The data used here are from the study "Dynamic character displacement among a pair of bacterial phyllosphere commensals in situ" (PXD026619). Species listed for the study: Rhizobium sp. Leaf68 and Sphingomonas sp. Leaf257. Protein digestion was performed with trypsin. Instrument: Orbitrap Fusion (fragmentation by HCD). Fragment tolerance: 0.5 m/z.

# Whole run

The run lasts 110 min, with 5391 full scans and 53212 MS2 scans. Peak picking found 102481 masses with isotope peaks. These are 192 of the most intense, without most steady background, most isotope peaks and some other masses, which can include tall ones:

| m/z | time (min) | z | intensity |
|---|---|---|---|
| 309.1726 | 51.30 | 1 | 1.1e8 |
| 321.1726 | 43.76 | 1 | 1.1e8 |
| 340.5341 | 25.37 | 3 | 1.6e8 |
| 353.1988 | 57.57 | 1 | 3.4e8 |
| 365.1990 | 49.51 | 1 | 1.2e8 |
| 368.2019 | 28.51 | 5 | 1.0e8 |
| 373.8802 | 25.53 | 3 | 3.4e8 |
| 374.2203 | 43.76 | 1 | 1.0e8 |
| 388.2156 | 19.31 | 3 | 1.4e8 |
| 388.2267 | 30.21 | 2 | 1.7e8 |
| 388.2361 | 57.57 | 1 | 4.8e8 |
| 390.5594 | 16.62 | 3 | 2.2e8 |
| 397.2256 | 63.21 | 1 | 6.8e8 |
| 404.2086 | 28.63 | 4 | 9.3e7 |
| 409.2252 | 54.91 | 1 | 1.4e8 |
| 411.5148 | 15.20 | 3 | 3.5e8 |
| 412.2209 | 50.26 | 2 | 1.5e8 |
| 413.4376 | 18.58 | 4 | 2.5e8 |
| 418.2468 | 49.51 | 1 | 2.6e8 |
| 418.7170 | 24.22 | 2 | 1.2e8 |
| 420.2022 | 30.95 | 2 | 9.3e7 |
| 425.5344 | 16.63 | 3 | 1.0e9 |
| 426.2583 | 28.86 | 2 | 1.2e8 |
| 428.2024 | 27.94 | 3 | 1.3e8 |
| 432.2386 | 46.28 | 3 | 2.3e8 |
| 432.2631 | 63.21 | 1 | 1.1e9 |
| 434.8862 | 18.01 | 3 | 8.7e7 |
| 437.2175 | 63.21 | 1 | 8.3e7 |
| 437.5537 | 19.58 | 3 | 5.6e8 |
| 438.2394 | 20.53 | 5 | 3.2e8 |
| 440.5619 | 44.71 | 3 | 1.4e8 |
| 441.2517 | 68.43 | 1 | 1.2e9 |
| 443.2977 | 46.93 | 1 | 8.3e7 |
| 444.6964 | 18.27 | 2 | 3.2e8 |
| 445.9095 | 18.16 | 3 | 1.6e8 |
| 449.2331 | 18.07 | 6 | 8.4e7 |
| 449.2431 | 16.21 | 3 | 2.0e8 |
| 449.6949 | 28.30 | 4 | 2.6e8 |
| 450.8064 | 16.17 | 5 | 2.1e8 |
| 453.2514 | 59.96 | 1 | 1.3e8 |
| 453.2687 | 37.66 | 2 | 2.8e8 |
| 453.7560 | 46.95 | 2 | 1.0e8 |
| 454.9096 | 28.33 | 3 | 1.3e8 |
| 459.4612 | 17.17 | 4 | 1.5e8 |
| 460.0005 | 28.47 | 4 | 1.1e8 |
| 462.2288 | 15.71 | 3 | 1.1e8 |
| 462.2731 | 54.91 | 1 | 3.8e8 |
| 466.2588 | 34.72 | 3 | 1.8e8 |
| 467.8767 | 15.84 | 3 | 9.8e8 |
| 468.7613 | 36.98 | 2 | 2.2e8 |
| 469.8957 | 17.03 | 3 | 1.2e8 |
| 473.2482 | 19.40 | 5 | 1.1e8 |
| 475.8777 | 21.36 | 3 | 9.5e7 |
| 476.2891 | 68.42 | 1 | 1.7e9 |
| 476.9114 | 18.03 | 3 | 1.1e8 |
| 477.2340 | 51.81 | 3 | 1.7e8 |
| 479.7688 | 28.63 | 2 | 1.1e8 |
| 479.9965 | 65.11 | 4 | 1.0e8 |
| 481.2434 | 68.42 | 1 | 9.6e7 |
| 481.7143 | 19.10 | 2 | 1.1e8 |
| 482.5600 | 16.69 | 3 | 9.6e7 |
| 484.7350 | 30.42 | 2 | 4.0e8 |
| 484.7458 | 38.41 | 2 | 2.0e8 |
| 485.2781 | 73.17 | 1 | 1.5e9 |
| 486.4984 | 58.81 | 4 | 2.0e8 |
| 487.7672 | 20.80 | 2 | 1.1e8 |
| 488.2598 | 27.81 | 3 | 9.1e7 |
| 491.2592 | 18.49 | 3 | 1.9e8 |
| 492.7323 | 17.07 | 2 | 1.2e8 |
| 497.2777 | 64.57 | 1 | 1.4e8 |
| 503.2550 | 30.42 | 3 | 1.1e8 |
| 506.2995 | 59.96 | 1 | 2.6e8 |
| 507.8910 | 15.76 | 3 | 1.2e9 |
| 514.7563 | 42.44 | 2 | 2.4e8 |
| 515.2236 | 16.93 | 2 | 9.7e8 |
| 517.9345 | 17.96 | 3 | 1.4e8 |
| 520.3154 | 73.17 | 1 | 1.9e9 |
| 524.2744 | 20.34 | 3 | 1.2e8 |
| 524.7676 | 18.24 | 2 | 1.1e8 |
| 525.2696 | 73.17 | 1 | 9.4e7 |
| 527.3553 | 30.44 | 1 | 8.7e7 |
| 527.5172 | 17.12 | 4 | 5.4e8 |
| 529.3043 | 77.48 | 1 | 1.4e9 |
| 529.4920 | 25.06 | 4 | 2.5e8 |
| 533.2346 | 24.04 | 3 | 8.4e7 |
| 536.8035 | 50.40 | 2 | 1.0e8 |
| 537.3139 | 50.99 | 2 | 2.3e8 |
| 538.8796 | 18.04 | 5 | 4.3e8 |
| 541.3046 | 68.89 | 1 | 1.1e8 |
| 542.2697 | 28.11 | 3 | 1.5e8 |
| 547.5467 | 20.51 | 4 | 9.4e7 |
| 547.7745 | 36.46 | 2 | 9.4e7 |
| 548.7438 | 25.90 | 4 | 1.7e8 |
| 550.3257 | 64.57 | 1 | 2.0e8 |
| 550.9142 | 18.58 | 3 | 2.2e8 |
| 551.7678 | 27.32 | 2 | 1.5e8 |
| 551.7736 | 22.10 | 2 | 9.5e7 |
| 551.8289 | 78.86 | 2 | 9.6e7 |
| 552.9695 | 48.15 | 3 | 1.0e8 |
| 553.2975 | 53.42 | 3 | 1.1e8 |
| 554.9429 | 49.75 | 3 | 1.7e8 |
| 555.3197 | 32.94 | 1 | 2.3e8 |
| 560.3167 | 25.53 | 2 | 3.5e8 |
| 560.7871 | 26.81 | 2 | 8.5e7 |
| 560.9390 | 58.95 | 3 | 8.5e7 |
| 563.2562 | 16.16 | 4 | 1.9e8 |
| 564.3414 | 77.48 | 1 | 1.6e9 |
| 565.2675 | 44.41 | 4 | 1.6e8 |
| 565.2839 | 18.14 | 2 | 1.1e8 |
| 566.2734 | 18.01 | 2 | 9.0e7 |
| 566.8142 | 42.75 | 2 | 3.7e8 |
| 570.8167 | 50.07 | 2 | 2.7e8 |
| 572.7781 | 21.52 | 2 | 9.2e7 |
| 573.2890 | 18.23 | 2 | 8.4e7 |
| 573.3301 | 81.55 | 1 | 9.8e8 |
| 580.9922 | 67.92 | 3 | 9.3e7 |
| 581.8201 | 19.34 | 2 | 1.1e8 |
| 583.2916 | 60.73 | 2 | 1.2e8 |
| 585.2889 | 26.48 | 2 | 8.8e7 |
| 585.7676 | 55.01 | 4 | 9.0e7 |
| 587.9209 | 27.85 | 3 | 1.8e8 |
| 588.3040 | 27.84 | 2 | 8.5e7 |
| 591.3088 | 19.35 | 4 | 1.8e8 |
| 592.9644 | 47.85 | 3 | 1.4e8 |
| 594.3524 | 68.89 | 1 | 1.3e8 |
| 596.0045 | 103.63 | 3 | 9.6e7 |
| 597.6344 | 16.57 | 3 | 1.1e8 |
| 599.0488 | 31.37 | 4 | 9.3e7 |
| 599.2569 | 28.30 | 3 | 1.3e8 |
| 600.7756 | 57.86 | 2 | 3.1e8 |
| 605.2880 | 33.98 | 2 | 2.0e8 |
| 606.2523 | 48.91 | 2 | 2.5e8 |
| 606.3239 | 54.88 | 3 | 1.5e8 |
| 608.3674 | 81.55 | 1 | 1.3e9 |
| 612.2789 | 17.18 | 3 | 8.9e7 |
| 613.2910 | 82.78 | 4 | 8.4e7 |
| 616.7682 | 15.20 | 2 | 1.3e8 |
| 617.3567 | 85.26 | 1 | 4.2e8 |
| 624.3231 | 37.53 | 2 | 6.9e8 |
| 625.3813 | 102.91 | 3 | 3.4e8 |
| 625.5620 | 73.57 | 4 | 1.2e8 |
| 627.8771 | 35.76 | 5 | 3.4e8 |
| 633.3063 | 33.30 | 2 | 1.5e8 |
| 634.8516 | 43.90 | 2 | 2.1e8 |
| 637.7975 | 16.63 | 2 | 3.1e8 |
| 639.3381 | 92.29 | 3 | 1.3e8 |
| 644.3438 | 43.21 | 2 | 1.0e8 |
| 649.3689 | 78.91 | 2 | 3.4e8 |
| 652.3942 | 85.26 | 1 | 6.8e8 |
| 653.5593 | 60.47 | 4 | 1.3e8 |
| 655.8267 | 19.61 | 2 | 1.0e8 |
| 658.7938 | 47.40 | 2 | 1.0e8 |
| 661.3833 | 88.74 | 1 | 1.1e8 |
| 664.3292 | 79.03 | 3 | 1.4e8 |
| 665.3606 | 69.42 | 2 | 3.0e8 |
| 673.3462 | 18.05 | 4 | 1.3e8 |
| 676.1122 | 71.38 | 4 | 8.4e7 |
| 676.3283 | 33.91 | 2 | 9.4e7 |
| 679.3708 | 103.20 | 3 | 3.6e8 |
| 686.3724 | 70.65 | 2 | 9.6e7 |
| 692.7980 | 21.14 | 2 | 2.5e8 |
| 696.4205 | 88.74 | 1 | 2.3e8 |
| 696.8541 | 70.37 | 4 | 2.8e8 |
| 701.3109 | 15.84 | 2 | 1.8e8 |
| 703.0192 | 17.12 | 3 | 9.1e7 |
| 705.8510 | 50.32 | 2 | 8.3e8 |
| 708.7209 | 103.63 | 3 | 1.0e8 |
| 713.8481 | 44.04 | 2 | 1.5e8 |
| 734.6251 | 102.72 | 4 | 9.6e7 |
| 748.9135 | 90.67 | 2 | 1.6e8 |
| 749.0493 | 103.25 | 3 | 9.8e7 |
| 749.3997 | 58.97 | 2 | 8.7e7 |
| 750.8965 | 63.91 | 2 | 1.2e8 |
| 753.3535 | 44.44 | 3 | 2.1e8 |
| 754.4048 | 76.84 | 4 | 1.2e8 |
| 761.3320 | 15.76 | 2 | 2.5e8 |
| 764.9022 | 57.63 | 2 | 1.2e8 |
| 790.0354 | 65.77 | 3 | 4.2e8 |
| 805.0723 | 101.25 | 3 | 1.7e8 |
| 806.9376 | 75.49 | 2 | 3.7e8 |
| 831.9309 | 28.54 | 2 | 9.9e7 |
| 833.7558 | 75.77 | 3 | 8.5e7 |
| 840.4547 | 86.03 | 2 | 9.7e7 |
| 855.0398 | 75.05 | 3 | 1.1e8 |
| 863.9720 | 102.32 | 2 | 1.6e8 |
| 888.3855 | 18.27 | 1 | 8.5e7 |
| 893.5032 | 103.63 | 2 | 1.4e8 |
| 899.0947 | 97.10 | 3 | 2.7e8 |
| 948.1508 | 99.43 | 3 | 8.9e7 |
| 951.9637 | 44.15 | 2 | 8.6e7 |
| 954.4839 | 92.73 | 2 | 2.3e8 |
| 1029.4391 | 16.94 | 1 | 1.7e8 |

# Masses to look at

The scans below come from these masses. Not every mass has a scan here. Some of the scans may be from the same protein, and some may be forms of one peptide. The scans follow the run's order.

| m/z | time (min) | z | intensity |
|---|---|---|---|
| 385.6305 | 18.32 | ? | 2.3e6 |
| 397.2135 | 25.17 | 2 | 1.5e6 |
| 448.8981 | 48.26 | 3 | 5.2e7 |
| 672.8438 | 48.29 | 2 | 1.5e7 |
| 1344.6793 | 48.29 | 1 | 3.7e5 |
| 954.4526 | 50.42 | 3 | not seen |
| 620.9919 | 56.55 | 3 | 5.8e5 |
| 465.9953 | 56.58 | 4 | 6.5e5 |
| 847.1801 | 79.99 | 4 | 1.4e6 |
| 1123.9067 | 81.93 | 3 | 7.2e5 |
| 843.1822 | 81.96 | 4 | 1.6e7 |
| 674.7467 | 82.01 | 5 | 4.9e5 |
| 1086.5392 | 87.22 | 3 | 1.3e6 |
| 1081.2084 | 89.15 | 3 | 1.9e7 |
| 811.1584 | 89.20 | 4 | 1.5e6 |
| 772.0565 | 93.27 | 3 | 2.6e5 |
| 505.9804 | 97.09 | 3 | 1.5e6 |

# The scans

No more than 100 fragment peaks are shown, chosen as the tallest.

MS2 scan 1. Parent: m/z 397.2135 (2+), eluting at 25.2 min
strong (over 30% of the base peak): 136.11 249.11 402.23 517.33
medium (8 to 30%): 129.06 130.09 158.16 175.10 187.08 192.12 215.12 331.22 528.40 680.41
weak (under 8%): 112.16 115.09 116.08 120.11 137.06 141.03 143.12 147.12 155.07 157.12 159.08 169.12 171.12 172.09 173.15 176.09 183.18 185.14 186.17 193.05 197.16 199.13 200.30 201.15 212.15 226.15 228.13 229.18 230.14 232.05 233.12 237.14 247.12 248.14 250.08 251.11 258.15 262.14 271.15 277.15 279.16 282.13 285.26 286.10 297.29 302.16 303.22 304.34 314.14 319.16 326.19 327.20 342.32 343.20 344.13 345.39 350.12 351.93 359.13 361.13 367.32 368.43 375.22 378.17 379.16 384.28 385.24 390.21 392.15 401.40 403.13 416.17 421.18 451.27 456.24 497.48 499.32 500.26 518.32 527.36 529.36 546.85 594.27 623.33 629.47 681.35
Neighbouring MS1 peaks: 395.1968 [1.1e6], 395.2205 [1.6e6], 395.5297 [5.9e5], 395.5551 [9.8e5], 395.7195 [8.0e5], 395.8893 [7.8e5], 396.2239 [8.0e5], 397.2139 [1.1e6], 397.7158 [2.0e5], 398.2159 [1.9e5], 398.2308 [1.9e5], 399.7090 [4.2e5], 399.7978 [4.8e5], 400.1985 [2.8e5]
Assignments:
ion	m/z
y1	175.10
y2	232.05
y3	331.22
y4	402.23
y5	517.33
y6	680.41
b2	277.15
b3	392.15
y1-NH3	158.16
y2-NH3	215.12
a2	249.11
Y immonium	136.11
y4 iso1	403.13
y5 iso1	518.32
y6 iso1	681.35
Proposed peptides:
1. LYDAVGR (fairly confident, 95%)

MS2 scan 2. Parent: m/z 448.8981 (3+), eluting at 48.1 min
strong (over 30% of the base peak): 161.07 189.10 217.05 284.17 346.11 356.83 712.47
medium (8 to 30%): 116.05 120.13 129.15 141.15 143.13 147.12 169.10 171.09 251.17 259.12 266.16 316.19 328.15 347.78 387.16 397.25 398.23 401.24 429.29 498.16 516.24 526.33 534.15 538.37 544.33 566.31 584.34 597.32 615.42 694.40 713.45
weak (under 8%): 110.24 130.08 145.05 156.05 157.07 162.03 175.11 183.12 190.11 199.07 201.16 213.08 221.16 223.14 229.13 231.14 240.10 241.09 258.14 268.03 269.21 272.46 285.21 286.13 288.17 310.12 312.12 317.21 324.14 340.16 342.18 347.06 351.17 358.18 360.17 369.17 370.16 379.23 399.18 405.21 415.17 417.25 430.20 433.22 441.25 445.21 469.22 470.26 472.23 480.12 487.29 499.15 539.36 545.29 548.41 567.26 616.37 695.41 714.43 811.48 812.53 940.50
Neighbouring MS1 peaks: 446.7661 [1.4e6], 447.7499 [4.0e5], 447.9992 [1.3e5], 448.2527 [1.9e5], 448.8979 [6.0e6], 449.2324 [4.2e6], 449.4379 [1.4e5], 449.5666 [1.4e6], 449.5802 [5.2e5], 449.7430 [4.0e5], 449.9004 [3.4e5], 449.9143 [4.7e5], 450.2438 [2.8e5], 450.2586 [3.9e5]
Assignments:
ion	m/z
y1	147.12
y2	284.17
y3	397.25
y4	544.33
y5	615.42
y6	712.47
y6²⁺	356.83
y7	811.48
y8	940.50
b2	189.10
b4	405.21
b5	534.15
b8²⁺	401.24
y1-H2O	129.15
y2-H2O	266.16
y3-H2O	379.23
y5-H2O	597.32
b2-H2O	171.09
b3-H2O	258.14
b4-H2O	387.16
b5-H2O	516.24
a2	161.07
y4-H2O or y9-H2O²⁺	526.33
F immonium	120.13
y4 iso1	545.29
y5 iso1	616.37
y6 iso1	713.45
y7 iso1	812.53
Proposed peptides:
1. TSSEEVPAFLHK (confident, 99%)

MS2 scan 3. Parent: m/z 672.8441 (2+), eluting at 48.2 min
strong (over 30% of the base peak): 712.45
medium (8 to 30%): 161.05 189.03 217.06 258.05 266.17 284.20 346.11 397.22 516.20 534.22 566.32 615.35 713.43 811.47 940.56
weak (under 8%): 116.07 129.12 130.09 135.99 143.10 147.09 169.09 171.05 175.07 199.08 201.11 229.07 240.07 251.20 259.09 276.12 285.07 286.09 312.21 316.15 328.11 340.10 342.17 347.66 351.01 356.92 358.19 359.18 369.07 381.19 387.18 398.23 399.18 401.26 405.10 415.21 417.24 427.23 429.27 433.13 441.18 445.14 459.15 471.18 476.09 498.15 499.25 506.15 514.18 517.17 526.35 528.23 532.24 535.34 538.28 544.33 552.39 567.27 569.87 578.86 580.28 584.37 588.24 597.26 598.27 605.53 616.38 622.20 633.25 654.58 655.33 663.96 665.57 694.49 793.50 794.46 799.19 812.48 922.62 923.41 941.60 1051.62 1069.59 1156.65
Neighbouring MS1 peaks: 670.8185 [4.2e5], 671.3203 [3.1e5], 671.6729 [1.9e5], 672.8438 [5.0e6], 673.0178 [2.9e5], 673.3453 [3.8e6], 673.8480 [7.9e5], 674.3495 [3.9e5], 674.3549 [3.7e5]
The same neutral mass as scan 2, at another charge and at about the same time. Shared peaks include scan 2's y1, y2, y3, y4, y5, y6, y7 and y8.
Assignments:
ion	m/z
y1	147.09
y2	284.20
y3	397.22
y4	544.33
y5	615.35
y6	712.45
y7	811.47
y8	940.56
y9	1069.59
y10	1156.65
b2	189.03
b3	276.12
b4	405.10
b5	534.22
b6	633.25
y1-H2O	129.12
y1-NH3	130.09
y2-H2O	266.17
y7-H2O	793.50
y9-H2O	1051.62
b2-H2O	171.05
b3-H2O	258.05
b4-H2O	387.18
b5-H2O	516.20
a2	161.05
b5-H2O iso1	517.17
b5 iso1	535.34
y5 iso1	616.38
y6 iso1	713.43
y7 iso1	812.48
y8 iso1	941.60
Proposed peptides:
1. TSSEEVPAFLHK (confident, 99%)

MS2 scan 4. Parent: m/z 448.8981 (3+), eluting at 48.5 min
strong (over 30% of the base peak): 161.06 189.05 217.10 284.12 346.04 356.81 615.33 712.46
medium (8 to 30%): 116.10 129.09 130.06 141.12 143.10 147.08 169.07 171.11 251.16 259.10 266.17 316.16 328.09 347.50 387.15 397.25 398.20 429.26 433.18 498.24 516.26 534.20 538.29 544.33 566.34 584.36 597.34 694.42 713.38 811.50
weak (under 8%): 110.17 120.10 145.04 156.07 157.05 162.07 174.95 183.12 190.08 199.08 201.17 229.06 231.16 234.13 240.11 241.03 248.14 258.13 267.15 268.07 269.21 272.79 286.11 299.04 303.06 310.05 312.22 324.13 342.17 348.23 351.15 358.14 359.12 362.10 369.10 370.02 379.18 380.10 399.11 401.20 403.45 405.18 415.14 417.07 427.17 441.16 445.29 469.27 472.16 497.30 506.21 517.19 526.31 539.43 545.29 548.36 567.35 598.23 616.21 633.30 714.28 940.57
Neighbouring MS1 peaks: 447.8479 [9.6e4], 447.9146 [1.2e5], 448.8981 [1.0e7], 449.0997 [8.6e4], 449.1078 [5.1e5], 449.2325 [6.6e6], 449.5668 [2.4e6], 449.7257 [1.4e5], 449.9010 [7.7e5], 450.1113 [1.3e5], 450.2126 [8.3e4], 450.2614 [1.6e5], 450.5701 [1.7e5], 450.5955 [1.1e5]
The same precursor as scan 2 and at about the same time. The peaks in common include that scan's y2, y3, y4, y5, y6, y6²⁺, y7 and y8.
Assignments:
ion	m/z
y1	147.08
y2	284.12
y3	397.25
y4	544.33
y5	615.33
y6	712.46
y6²⁺	356.81
y7	811.50
y8	940.57
b2	189.05
b4	405.18
b5	534.20
b6	633.30
y1-H2O	129.09
y2-H2O	266.17
y5-H2O	597.34
b2-H2O	171.11
b3-H2O	258.13
b4-H2O	387.15
b5-H2O	516.26
a2	161.06
a3	248.14
F immonium	120.10
b5-H2O iso1	517.19
y4 iso1	545.29
y5-H2O iso1	598.23
y5 iso1	616.21
y6 iso1	713.38
Proposed peptides:
1. TSSEEVPAFLHK (confident, 99%)

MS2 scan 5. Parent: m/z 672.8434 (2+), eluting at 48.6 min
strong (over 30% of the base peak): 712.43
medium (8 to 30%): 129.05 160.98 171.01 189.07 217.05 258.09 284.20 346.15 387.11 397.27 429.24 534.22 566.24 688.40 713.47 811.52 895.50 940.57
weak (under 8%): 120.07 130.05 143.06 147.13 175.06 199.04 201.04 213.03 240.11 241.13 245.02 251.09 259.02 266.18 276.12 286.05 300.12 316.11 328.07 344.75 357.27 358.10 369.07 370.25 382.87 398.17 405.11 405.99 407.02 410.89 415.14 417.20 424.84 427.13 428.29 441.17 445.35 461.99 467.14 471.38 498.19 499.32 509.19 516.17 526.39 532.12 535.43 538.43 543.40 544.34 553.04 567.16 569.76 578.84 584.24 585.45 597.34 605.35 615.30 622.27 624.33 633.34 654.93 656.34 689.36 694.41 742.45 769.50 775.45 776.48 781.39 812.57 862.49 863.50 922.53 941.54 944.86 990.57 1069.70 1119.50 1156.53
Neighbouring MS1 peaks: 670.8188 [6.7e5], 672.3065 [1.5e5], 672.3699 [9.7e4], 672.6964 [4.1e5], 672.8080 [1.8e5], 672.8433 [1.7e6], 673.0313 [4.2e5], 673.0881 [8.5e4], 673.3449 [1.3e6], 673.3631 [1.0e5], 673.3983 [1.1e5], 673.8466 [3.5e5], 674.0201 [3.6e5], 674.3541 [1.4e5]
The same neutral mass as scan 2, at another charge and at about the same time. Recurring here: scan 2's b5, y1, y2, y3, y4, y6, y7 and y8.
Assignments:
ion	m/z
y1	147.13
y2	284.20
y3	397.27
y4	544.34
y6	712.43
y7	811.52
y8	940.57
y10	1156.53
b2	189.07
b3	276.12
b4	405.11
b5	534.22
b6	633.34
y1-H2O	129.05
y2-H2O	266.18
y5-H2O	597.34
y8-H2O	922.53
b2-H2O	171.01
b3-H2O	258.09
b4-H2O	387.11
b5-H2O	516.17
a2	160.98
F immonium	120.07
y3 iso1	398.17
y6 iso1	713.47
y7 iso1	812.57
y8 iso1	941.54
Proposed peptides:
1. TSSEEVPAFLHK (confident, 99%)

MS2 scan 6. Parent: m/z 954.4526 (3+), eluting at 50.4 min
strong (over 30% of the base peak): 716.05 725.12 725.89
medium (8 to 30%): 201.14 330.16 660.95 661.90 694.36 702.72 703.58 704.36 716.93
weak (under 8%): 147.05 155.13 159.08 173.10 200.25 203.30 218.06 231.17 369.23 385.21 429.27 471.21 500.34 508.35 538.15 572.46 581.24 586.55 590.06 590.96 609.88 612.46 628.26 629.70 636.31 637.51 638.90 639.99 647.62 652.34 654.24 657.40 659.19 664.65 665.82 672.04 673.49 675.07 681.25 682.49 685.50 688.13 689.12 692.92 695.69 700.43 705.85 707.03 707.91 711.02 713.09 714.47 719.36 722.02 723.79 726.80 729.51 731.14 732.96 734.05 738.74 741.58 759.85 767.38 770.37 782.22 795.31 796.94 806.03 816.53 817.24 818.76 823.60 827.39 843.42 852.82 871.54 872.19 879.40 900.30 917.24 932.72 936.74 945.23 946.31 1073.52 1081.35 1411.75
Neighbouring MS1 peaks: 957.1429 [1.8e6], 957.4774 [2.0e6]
Assignments: no assignments
Proposed peptides: not identified

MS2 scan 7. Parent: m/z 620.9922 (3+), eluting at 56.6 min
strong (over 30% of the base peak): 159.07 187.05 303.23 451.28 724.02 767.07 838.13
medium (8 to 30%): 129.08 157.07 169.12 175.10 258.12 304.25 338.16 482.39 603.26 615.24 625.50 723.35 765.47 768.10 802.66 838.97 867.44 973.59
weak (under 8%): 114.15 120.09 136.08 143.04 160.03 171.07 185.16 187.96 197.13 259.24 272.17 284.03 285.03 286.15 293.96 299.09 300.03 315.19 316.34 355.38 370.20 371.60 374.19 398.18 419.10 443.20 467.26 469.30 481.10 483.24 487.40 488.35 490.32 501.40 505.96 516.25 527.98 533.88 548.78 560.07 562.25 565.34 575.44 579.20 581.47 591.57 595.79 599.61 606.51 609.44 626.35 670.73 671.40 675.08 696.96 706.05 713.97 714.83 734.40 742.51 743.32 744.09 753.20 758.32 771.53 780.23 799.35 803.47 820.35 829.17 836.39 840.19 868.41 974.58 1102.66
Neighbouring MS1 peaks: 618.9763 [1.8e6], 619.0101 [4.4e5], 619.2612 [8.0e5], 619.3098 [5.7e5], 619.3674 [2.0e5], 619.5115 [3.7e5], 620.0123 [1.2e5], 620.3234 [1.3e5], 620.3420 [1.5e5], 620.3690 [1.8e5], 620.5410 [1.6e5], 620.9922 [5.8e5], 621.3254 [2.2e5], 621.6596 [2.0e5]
Assignments:
ion	m/z
y1	175.10
y2	303.23
y4	565.34
y6	765.47
y7	836.39
y8	973.59
y8²⁺	487.40
y9	1102.66
y10²⁺	625.50
y12²⁺	723.35
y13²⁺	767.07
y14²⁺	802.66
y15²⁺	838.13
b2	187.05
b3	258.12
b11²⁺	548.78
y1-H2O	157.07
b2-H2O	169.12
b5-H2O	398.18
a2	159.07
precursor-H2O³⁺	615.24
F immonium	120.09
y8 iso1	974.58
Proposed peptides:
1. SVAASPVFEHATVFDKR (confident, 99%)

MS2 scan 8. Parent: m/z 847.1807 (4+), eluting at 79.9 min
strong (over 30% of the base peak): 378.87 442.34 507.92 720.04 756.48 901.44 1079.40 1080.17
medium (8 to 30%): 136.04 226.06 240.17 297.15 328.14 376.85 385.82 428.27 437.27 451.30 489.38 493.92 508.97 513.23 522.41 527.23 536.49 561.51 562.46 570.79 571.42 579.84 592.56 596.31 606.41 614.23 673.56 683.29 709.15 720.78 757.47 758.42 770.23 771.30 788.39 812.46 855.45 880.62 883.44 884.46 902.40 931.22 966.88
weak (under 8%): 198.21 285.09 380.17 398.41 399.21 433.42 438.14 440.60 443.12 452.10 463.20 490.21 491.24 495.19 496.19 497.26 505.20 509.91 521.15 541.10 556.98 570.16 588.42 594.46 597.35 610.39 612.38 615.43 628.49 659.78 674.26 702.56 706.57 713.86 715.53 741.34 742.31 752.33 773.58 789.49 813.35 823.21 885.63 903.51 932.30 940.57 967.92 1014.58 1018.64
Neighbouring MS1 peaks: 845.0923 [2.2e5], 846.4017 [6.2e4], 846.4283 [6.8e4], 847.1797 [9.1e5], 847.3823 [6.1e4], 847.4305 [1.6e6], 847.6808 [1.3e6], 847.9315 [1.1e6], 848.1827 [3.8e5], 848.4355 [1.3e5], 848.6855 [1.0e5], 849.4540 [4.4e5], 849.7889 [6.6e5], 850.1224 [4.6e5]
Assignments:
ion	m/z
y4	489.38
y5	588.42
y7	756.48
y7²⁺	378.87
y8	855.45
y8²⁺	428.27
y9	1018.64
y12²⁺	673.56
y13²⁺	709.15
y16²⁺	880.62
y17²⁺	931.22
y18²⁺	966.88
y20²⁺	1079.40
y20³⁺	720.04
b2	285.09
b5	614.23
b7	788.39
b8	901.44
b8²⁺	451.30
b9	1014.58
b9²⁺	507.92
b10²⁺	536.49
b11²⁺	579.84
y5-NH3	571.42
b5-H2O	596.31
b6-H2O	683.29
b8-H2O	883.44
Y immonium	136.04
y4 iso1	490.21
b5 iso1	615.43
y7 iso1	757.47
b7 iso1	789.49
b8-H2O iso1	884.46
b8 iso1	902.40
Proposed peptides:
1. M(+15.99)HETVSSLLGSAPQATDVEAPTEYVPAVSVRK (confident, 98%)

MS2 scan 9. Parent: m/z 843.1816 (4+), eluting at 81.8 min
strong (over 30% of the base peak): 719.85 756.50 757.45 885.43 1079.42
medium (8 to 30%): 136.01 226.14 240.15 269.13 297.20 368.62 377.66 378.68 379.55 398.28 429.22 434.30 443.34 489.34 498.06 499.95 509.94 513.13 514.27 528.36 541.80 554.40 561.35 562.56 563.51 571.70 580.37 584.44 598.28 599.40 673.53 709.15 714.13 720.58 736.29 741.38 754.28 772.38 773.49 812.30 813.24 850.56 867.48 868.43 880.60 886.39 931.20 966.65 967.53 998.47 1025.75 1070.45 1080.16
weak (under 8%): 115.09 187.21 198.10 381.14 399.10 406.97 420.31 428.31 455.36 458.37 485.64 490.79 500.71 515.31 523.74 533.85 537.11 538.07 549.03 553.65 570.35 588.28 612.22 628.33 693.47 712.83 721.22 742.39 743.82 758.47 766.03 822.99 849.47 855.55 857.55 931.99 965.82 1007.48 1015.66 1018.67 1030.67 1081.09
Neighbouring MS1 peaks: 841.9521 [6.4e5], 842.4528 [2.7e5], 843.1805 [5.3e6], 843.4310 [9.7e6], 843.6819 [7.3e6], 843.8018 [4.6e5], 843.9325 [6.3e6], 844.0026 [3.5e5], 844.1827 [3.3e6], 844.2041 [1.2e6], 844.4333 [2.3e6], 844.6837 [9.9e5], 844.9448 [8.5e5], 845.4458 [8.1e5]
Against scan 8, the neutral mass is about 16.00 Da lighter. Shared peaks include that scan's y8²⁺, y9, y12²⁺, y13²⁺, y16²⁺, y17²⁺, y18²⁺ and y20²⁺. Shifted by that mass, divided by the ion's charge: that scan's b2 to 269.13, b5 to 598.28, b7 to 772.38, b8 to 885.43, b8²⁺ to 443.34.
Assignments:
ion	m/z
y4	489.34
y5	588.28
y7	756.50
y8	855.55
y8²⁺	428.31
y9	1018.67
y9²⁺	509.94
y12²⁺	673.53
y13²⁺	709.15
y16²⁺	880.60
y17²⁺	931.20
y18²⁺	966.65
y19²⁺	1030.67
y20²⁺	1079.42
b2	269.13
b3	398.28
b5	598.28
b7	772.38
b8	885.43
b8²⁺	443.34
b9	998.47
b9²⁺	499.95
b10²⁺	528.36
b7-H2O	754.28
b14²⁺ or y20³⁺	719.85
Y immonium	136.01
y7 iso1	757.45
b8 iso1	886.39
Proposed peptides:
1. MHETVSSLLGSAPQATDVEAPTEYVPAVSVRK (confident, 99%)

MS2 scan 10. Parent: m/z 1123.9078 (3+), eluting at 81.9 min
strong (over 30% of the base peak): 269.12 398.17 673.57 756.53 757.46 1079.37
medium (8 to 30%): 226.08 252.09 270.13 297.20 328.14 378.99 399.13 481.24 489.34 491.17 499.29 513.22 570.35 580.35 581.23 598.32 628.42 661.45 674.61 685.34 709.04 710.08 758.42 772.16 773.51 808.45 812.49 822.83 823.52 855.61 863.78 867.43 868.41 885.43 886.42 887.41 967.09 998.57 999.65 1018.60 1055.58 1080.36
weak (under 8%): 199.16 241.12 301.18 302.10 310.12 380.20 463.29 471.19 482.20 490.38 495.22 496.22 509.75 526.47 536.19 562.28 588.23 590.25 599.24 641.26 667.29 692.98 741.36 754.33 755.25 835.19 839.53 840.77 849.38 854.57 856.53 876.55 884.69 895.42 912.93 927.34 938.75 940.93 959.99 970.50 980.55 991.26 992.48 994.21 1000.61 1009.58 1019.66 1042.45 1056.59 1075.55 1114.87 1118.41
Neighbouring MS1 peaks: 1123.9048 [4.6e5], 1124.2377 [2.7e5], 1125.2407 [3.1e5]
The same neutral mass as scan 9, in a different charge state and at about the same time. The peaks in common include that scan's b9, y4, y7, y8, y9, y12²⁺, y13²⁺ and y20²⁺.
Assignments:
ion	m/z
y4	489.34
y7	756.53
y7²⁺	378.99
y8	855.61
y9	1018.60
y12²⁺	673.57
y13²⁺	709.04
y14²⁺	773.51
y20²⁺	1079.37
b2	269.12
b3	398.17
b4	499.29
b5	598.32
b6	685.34
b8	885.43
b9	998.57
b10	1055.58
b17²⁺	863.78
b4-H2O	481.24
b5-H2O	580.35
b6-H2O	667.29
b7-H2O	754.33
b8-H2O	867.43
b9-H2O	980.55
a2	241.12
a5 or y5-H2O	570.35
b3 iso1	399.13
b4-H2O iso1	482.20
y4 iso1	490.38
b5-H2O iso1	581.23
b5 iso1	599.24
y7 iso1	757.46
y8 iso1	856.53
b8-H2O iso1	868.41
b8 iso1	886.42
b9 iso1	999.65
y9 iso1	1019.66
b10 iso1	1056.59
Proposed peptides:
1. MHETVSSLLGSAPQATDVEAPTEYVPAVSVRK (confident, 99%)

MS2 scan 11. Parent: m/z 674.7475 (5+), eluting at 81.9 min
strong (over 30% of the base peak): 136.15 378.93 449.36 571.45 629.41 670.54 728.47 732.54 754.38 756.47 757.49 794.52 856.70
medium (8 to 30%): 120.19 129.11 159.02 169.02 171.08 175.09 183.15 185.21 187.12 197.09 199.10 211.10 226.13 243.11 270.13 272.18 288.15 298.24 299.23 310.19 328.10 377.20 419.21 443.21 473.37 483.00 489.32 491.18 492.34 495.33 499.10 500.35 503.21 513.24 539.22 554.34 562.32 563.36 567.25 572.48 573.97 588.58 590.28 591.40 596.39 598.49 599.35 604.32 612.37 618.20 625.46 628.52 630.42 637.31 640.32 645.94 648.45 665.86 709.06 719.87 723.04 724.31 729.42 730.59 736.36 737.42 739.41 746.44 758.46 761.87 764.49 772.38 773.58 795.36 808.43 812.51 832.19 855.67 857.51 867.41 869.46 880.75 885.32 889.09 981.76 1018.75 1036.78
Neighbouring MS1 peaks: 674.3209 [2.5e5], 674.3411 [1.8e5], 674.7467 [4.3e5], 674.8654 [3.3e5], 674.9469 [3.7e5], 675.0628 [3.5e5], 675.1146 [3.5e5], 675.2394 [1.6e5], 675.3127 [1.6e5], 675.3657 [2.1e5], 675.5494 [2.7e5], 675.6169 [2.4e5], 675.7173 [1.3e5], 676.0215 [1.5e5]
Same neutral mass as scan 10, at another charge and at about the same time. Shared peaks include that scan's b4, b8, y4, y7, y7²⁺, y8 and y9.
Assignments:
ion	m/z
y4	489.32
y5	588.58
y7	756.47
y7²⁺	378.93
y8	855.67
y9	1018.75
y16²⁺	880.75
b4	499.10
b7	772.38
b8	885.32
b7-H2O	754.38
Y immonium	136.15
y7 iso1	757.49
Proposed peptides:
1. MHETVSSLLGSAPQATDVEAPTEYVPAVSVRK (confident, 99%)

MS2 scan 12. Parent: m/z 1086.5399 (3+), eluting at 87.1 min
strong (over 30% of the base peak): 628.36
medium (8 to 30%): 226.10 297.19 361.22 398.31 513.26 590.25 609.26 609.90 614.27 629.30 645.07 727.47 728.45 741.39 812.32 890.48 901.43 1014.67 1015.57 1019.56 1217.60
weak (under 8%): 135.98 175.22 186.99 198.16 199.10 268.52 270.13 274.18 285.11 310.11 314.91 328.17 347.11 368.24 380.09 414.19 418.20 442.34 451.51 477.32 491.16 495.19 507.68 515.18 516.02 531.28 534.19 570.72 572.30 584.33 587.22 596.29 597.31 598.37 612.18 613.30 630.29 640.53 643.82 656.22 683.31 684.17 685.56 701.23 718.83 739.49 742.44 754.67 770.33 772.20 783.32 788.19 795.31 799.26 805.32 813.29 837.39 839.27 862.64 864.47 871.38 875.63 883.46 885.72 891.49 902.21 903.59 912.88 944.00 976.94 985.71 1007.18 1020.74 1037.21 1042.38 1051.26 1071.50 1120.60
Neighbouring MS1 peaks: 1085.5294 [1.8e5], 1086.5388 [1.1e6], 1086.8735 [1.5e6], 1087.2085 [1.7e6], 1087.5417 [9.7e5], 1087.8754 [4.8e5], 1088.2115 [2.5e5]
Relative to scan 8, the neutral mass is about 128.10 Da lighter. The peaks in common include that scan's b2, b5 and b8. Shifted by that mass, divided by the ion's charge: that scan's y4 to 361.22 (y3 here), y7 to 628.36 (y6 here), y8 to 727.47 (y7 here), y9 to 890.48 (y8 here), y12²⁺ to 609.26 (y11²⁺ here).
Assignments:
ion	m/z
y2	274.18
y3	361.22
y5	531.28
y6	628.36
y7	727.47
y8	890.48
y9	1019.56
y10	1120.60
y11	1217.60
y11²⁺	609.26
y12²⁺	645.07
b2	285.11
b3	414.19
b4	515.18
b5	614.27
b6	701.23
b8	901.43
b10	1071.50
b17²⁺	871.38
y5-H2O	513.26
b5-H2O	596.29
b6-H2O	683.31
b7-H2O	770.33
Y immonium	135.98
b5-H2O iso1	597.31
y6 iso1	629.30
y8 iso1	891.49
y9 iso1	1020.74
Proposed peptides:
1. M(+15.99)HETVSSLLGSAPQATDVEAPTEYVPAVSVR (confident, 99%)

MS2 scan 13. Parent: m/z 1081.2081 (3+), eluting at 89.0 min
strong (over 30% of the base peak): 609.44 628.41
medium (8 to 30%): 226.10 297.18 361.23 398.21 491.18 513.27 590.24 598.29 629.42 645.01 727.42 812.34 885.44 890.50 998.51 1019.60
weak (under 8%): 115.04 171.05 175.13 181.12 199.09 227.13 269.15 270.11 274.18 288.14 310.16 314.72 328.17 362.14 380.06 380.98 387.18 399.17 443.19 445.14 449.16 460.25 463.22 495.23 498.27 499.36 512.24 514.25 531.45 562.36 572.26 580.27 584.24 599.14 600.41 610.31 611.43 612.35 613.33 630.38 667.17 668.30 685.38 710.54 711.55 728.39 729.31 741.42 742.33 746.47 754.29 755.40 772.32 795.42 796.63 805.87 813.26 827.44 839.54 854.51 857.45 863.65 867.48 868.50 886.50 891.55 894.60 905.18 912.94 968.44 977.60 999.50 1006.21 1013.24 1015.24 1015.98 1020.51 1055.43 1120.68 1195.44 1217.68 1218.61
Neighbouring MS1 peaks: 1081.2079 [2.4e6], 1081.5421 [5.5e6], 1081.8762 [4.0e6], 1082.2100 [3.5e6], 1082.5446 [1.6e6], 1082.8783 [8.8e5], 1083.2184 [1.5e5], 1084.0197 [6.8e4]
Relative to scan 12, the neutral mass is about 16.00 Da lighter. Recurring here: scan 12's y6, y7, y8, y9, y10, y11, y11²⁺ and y12²⁺. Moved by the same mass: that scan's b2 to 269.15, b3 to 398.21, b4 to 499.36, b5 to 598.29, b6 to 685.38.
Assignments:
ion	m/z
y1	175.13
y2	274.18
y3	361.23
y4	460.25
y5	531.45
y6	628.41
y7	727.42
y8	890.50
y9	1019.60
y10	1120.68
y11	1217.68
y11²⁺	609.44
y12²⁺	645.01
b2	269.15
b3	398.21
b4	499.36
b5	598.29
b6	685.38
b7	772.32
b8	885.44
b9	998.51
b16²⁺	805.87
b18²⁺	912.94
b19²⁺	977.60
y5-H2O	513.27
b5-H2O	580.27
b7-H2O	754.29
y3 iso1	362.14
y5-H2O iso1	514.25
b5 iso1	599.14
y6 iso1	629.42
y7 iso1	728.39
b8 iso1	886.50
y8 iso1	891.55
b9 iso1	999.50
y9 iso1	1020.51
y11 iso1	1218.61
Proposed peptides:
1. MHETVSSLLGSAPQATDVEAPTEYVPAVSVR (confident, 99%)

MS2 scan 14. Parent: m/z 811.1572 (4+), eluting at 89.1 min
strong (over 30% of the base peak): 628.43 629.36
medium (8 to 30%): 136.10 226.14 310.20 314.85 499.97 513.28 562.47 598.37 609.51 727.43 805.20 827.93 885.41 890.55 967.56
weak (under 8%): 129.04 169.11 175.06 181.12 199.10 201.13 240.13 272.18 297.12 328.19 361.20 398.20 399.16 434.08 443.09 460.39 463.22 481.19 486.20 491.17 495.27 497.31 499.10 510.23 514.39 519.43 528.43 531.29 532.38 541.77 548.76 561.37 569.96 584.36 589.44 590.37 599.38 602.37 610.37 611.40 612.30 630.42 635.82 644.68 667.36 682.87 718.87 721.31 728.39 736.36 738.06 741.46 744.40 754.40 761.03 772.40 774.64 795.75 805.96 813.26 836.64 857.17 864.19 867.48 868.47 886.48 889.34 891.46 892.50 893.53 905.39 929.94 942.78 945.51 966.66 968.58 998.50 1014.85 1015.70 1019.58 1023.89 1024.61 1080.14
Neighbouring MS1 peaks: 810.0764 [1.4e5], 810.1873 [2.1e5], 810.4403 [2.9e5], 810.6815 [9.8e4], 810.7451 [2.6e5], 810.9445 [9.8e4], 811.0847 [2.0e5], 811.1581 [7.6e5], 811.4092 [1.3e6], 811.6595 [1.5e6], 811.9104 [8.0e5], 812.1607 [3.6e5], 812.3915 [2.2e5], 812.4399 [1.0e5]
The same neutral mass as scan 13, at another charge and at about the same time. The peaks in common include that scan's y3, y4, y5, y6, y7, y8, y9 and y11²⁺.
Assignments:
ion	m/z
y1	175.06
y3	361.20
y4	460.39
y5	531.29
y6	628.43
y6²⁺	314.85
y7	727.43
y8	890.55
y9	1019.58
y11²⁺	609.51
b3	398.20
b5	598.37
b7	772.40
b8	885.41
b9	998.50
b9²⁺	499.97
y5-H2O	513.28
b4-H2O	481.19
Y immonium	136.10
b5 iso1	599.38
y6 iso1	629.36
y7 iso1	728.39
b8 iso1	886.48
y8 iso1	891.46
Proposed peptides:
1. MHETVSSLLGSAPQATDVEAPTEYVPAVSVR (confident, 99%)

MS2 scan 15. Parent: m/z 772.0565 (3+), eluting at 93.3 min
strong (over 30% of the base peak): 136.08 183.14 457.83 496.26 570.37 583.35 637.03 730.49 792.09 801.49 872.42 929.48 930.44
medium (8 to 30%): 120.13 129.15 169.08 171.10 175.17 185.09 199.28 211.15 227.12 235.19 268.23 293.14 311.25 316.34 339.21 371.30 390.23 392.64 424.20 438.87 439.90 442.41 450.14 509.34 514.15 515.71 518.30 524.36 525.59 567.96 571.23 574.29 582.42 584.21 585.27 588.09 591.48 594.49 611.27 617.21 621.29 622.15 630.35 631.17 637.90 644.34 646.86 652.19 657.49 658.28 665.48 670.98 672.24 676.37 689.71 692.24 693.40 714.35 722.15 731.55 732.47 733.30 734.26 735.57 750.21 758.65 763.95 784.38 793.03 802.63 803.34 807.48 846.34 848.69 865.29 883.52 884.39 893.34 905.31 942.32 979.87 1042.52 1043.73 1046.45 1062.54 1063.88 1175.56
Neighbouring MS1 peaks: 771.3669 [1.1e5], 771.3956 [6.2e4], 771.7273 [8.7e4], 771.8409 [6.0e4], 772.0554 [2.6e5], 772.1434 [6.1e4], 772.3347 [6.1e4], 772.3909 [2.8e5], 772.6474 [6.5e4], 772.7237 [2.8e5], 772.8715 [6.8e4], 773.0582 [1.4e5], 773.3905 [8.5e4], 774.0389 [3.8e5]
Assignments:
ion	m/z
y1	175.17
y4	496.26
y5	583.35
y6	730.49
y7	801.49
y8	872.42
y9	929.48
y10	1042.52
y11²⁺	570.37
b2	171.10
b4	371.30
b6	621.29
b6²⁺	311.25
b8	883.52
b8²⁺	442.41
b10	1175.56
b11²⁺	637.03
b12²⁺	693.40
b13²⁺	722.15
b7 or y7-NH3	784.38
F immonium	120.13
Y immonium	136.08
y5 iso1	584.21
y6 iso1	731.55
y7 iso1	802.63
b8 iso1	884.39
y9 iso1	930.44
Proposed peptides:
1. LGAEIHYVYEPLGAAFSYASR (confident, 99%)

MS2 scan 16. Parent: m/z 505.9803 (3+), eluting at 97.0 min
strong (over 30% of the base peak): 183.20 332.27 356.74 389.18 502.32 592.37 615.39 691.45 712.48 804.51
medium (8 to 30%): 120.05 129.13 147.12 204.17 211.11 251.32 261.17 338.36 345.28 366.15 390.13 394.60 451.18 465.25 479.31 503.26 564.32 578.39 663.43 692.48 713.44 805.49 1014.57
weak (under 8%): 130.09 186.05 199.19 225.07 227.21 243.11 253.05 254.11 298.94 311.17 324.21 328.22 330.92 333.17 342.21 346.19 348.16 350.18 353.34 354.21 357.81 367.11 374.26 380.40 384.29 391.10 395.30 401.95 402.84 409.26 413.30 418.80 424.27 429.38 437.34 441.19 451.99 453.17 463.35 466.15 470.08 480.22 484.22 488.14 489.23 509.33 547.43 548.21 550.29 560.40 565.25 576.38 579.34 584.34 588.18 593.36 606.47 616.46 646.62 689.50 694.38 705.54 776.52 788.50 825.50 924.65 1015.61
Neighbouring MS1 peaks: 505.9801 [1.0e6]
Assignments:
ion	m/z
y1	147.12
y2	204.17
y3	261.17
y4	332.27
y5	389.18
y6	502.32
y7	615.39
y8	712.48
y8²⁺	356.74
y9	825.50
y9²⁺	413.30
y10	924.65
b2	227.21
b3	342.21
b4	479.31
b5	592.37
b6	691.45
b7	804.51
b8²⁺	451.18
b9	1014.57
y1-H2O	129.13
b3-H2O	324.21
a2	199.19
a6	663.43
b10²⁺ or a5	564.32
y5 iso1	390.13
b4 iso1	480.22
y6 iso1	503.26
b5 iso1	593.36
y7 iso1	616.46
b6 iso1	692.48
y8 iso1	713.44
b7 iso1	805.49
b9 iso1	1015.61
Proposed peptides:
1. LIDHLVLPLLGAGGK (confident, 99%)

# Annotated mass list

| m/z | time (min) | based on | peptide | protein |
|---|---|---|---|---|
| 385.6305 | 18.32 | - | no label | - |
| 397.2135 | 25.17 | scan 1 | LYDAVGR | Hsp70 family protein (A0A7Y7URV3) |
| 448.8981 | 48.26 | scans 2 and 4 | TSSEEVPAFLHK | MucR family transcriptional regulator (A0ABU5LV99) |
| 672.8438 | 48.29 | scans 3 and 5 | TSSEEVPAFLHK | MucR family transcriptional regulator (A0ABU5LV99) |
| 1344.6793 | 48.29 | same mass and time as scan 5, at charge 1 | TSSEEVPAFLHK | MucR family transcriptional regulator (A0ABU5LV99) |
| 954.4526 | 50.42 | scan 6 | no label | - |
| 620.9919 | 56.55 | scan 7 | SVAASPVFEHATVFDKR | Hsp70 family protein (A0A7Y7URV3) |
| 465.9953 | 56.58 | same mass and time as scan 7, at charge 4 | SVAASPVFEHATVFDKR | Hsp70 family protein (A0A7Y7URV3) |
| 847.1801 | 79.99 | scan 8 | M(+15.99)HETVSSLLGSAPQATDVEAPTEYVPAVSVRK | MucR family transcriptional regulator (A0ABU5LV99) |
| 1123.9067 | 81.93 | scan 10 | MHETVSSLLGSAPQATDVEAPTEYVPAVSVRK | MucR family transcriptional regulator (A0ABU5LV99) |
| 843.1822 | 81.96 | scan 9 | MHETVSSLLGSAPQATDVEAPTEYVPAVSVRK | MucR family transcriptional regulator (A0ABU5LV99) |
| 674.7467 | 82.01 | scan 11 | MHETVSSLLGSAPQATDVEAPTEYVPAVSVRK | MucR family transcriptional regulator (A0ABU5LV99) |
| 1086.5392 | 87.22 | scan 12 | M(+15.99)HETVSSLLGSAPQATDVEAPTEYVPAVSVR | MucR family transcriptional regulator (A0ABU5LV99) |
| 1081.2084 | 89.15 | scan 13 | MHETVSSLLGSAPQATDVEAPTEYVPAVSVR | MucR family transcriptional regulator (A0ABU5LV99) |
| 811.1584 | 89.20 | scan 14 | MHETVSSLLGSAPQATDVEAPTEYVPAVSVR | MucR family transcriptional regulator (A0ABU5LV99) |
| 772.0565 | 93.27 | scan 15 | LGAEIHYVYEPLGAAFSYASR | Hsp70 family protein (A0A7Y7URV3) |
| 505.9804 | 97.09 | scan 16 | LIDHLVLPLLGAGGK | Hsp70 family protein (A0A7Y7URV3) |

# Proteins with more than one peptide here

- Scans 1, 7, 15 and 16: 4 peptides of Hsp70 family protein (HKX05_15360, A0A7Y7URV3, Sphingomonas sanguinis). These scans cover residues 82-98, 156-176, 228-242 and 306-312 of its 427 residues.
- Scans 2, 3, 4, 5, 8, 9, 10, 11, 12, 13 and 14: 3 peptides of MucR family transcriptional regulator (N4G62_16660, A0ABU5LV99, Sphingomonas sanguinis). These scans cover residues 29-72 of its 164 residues.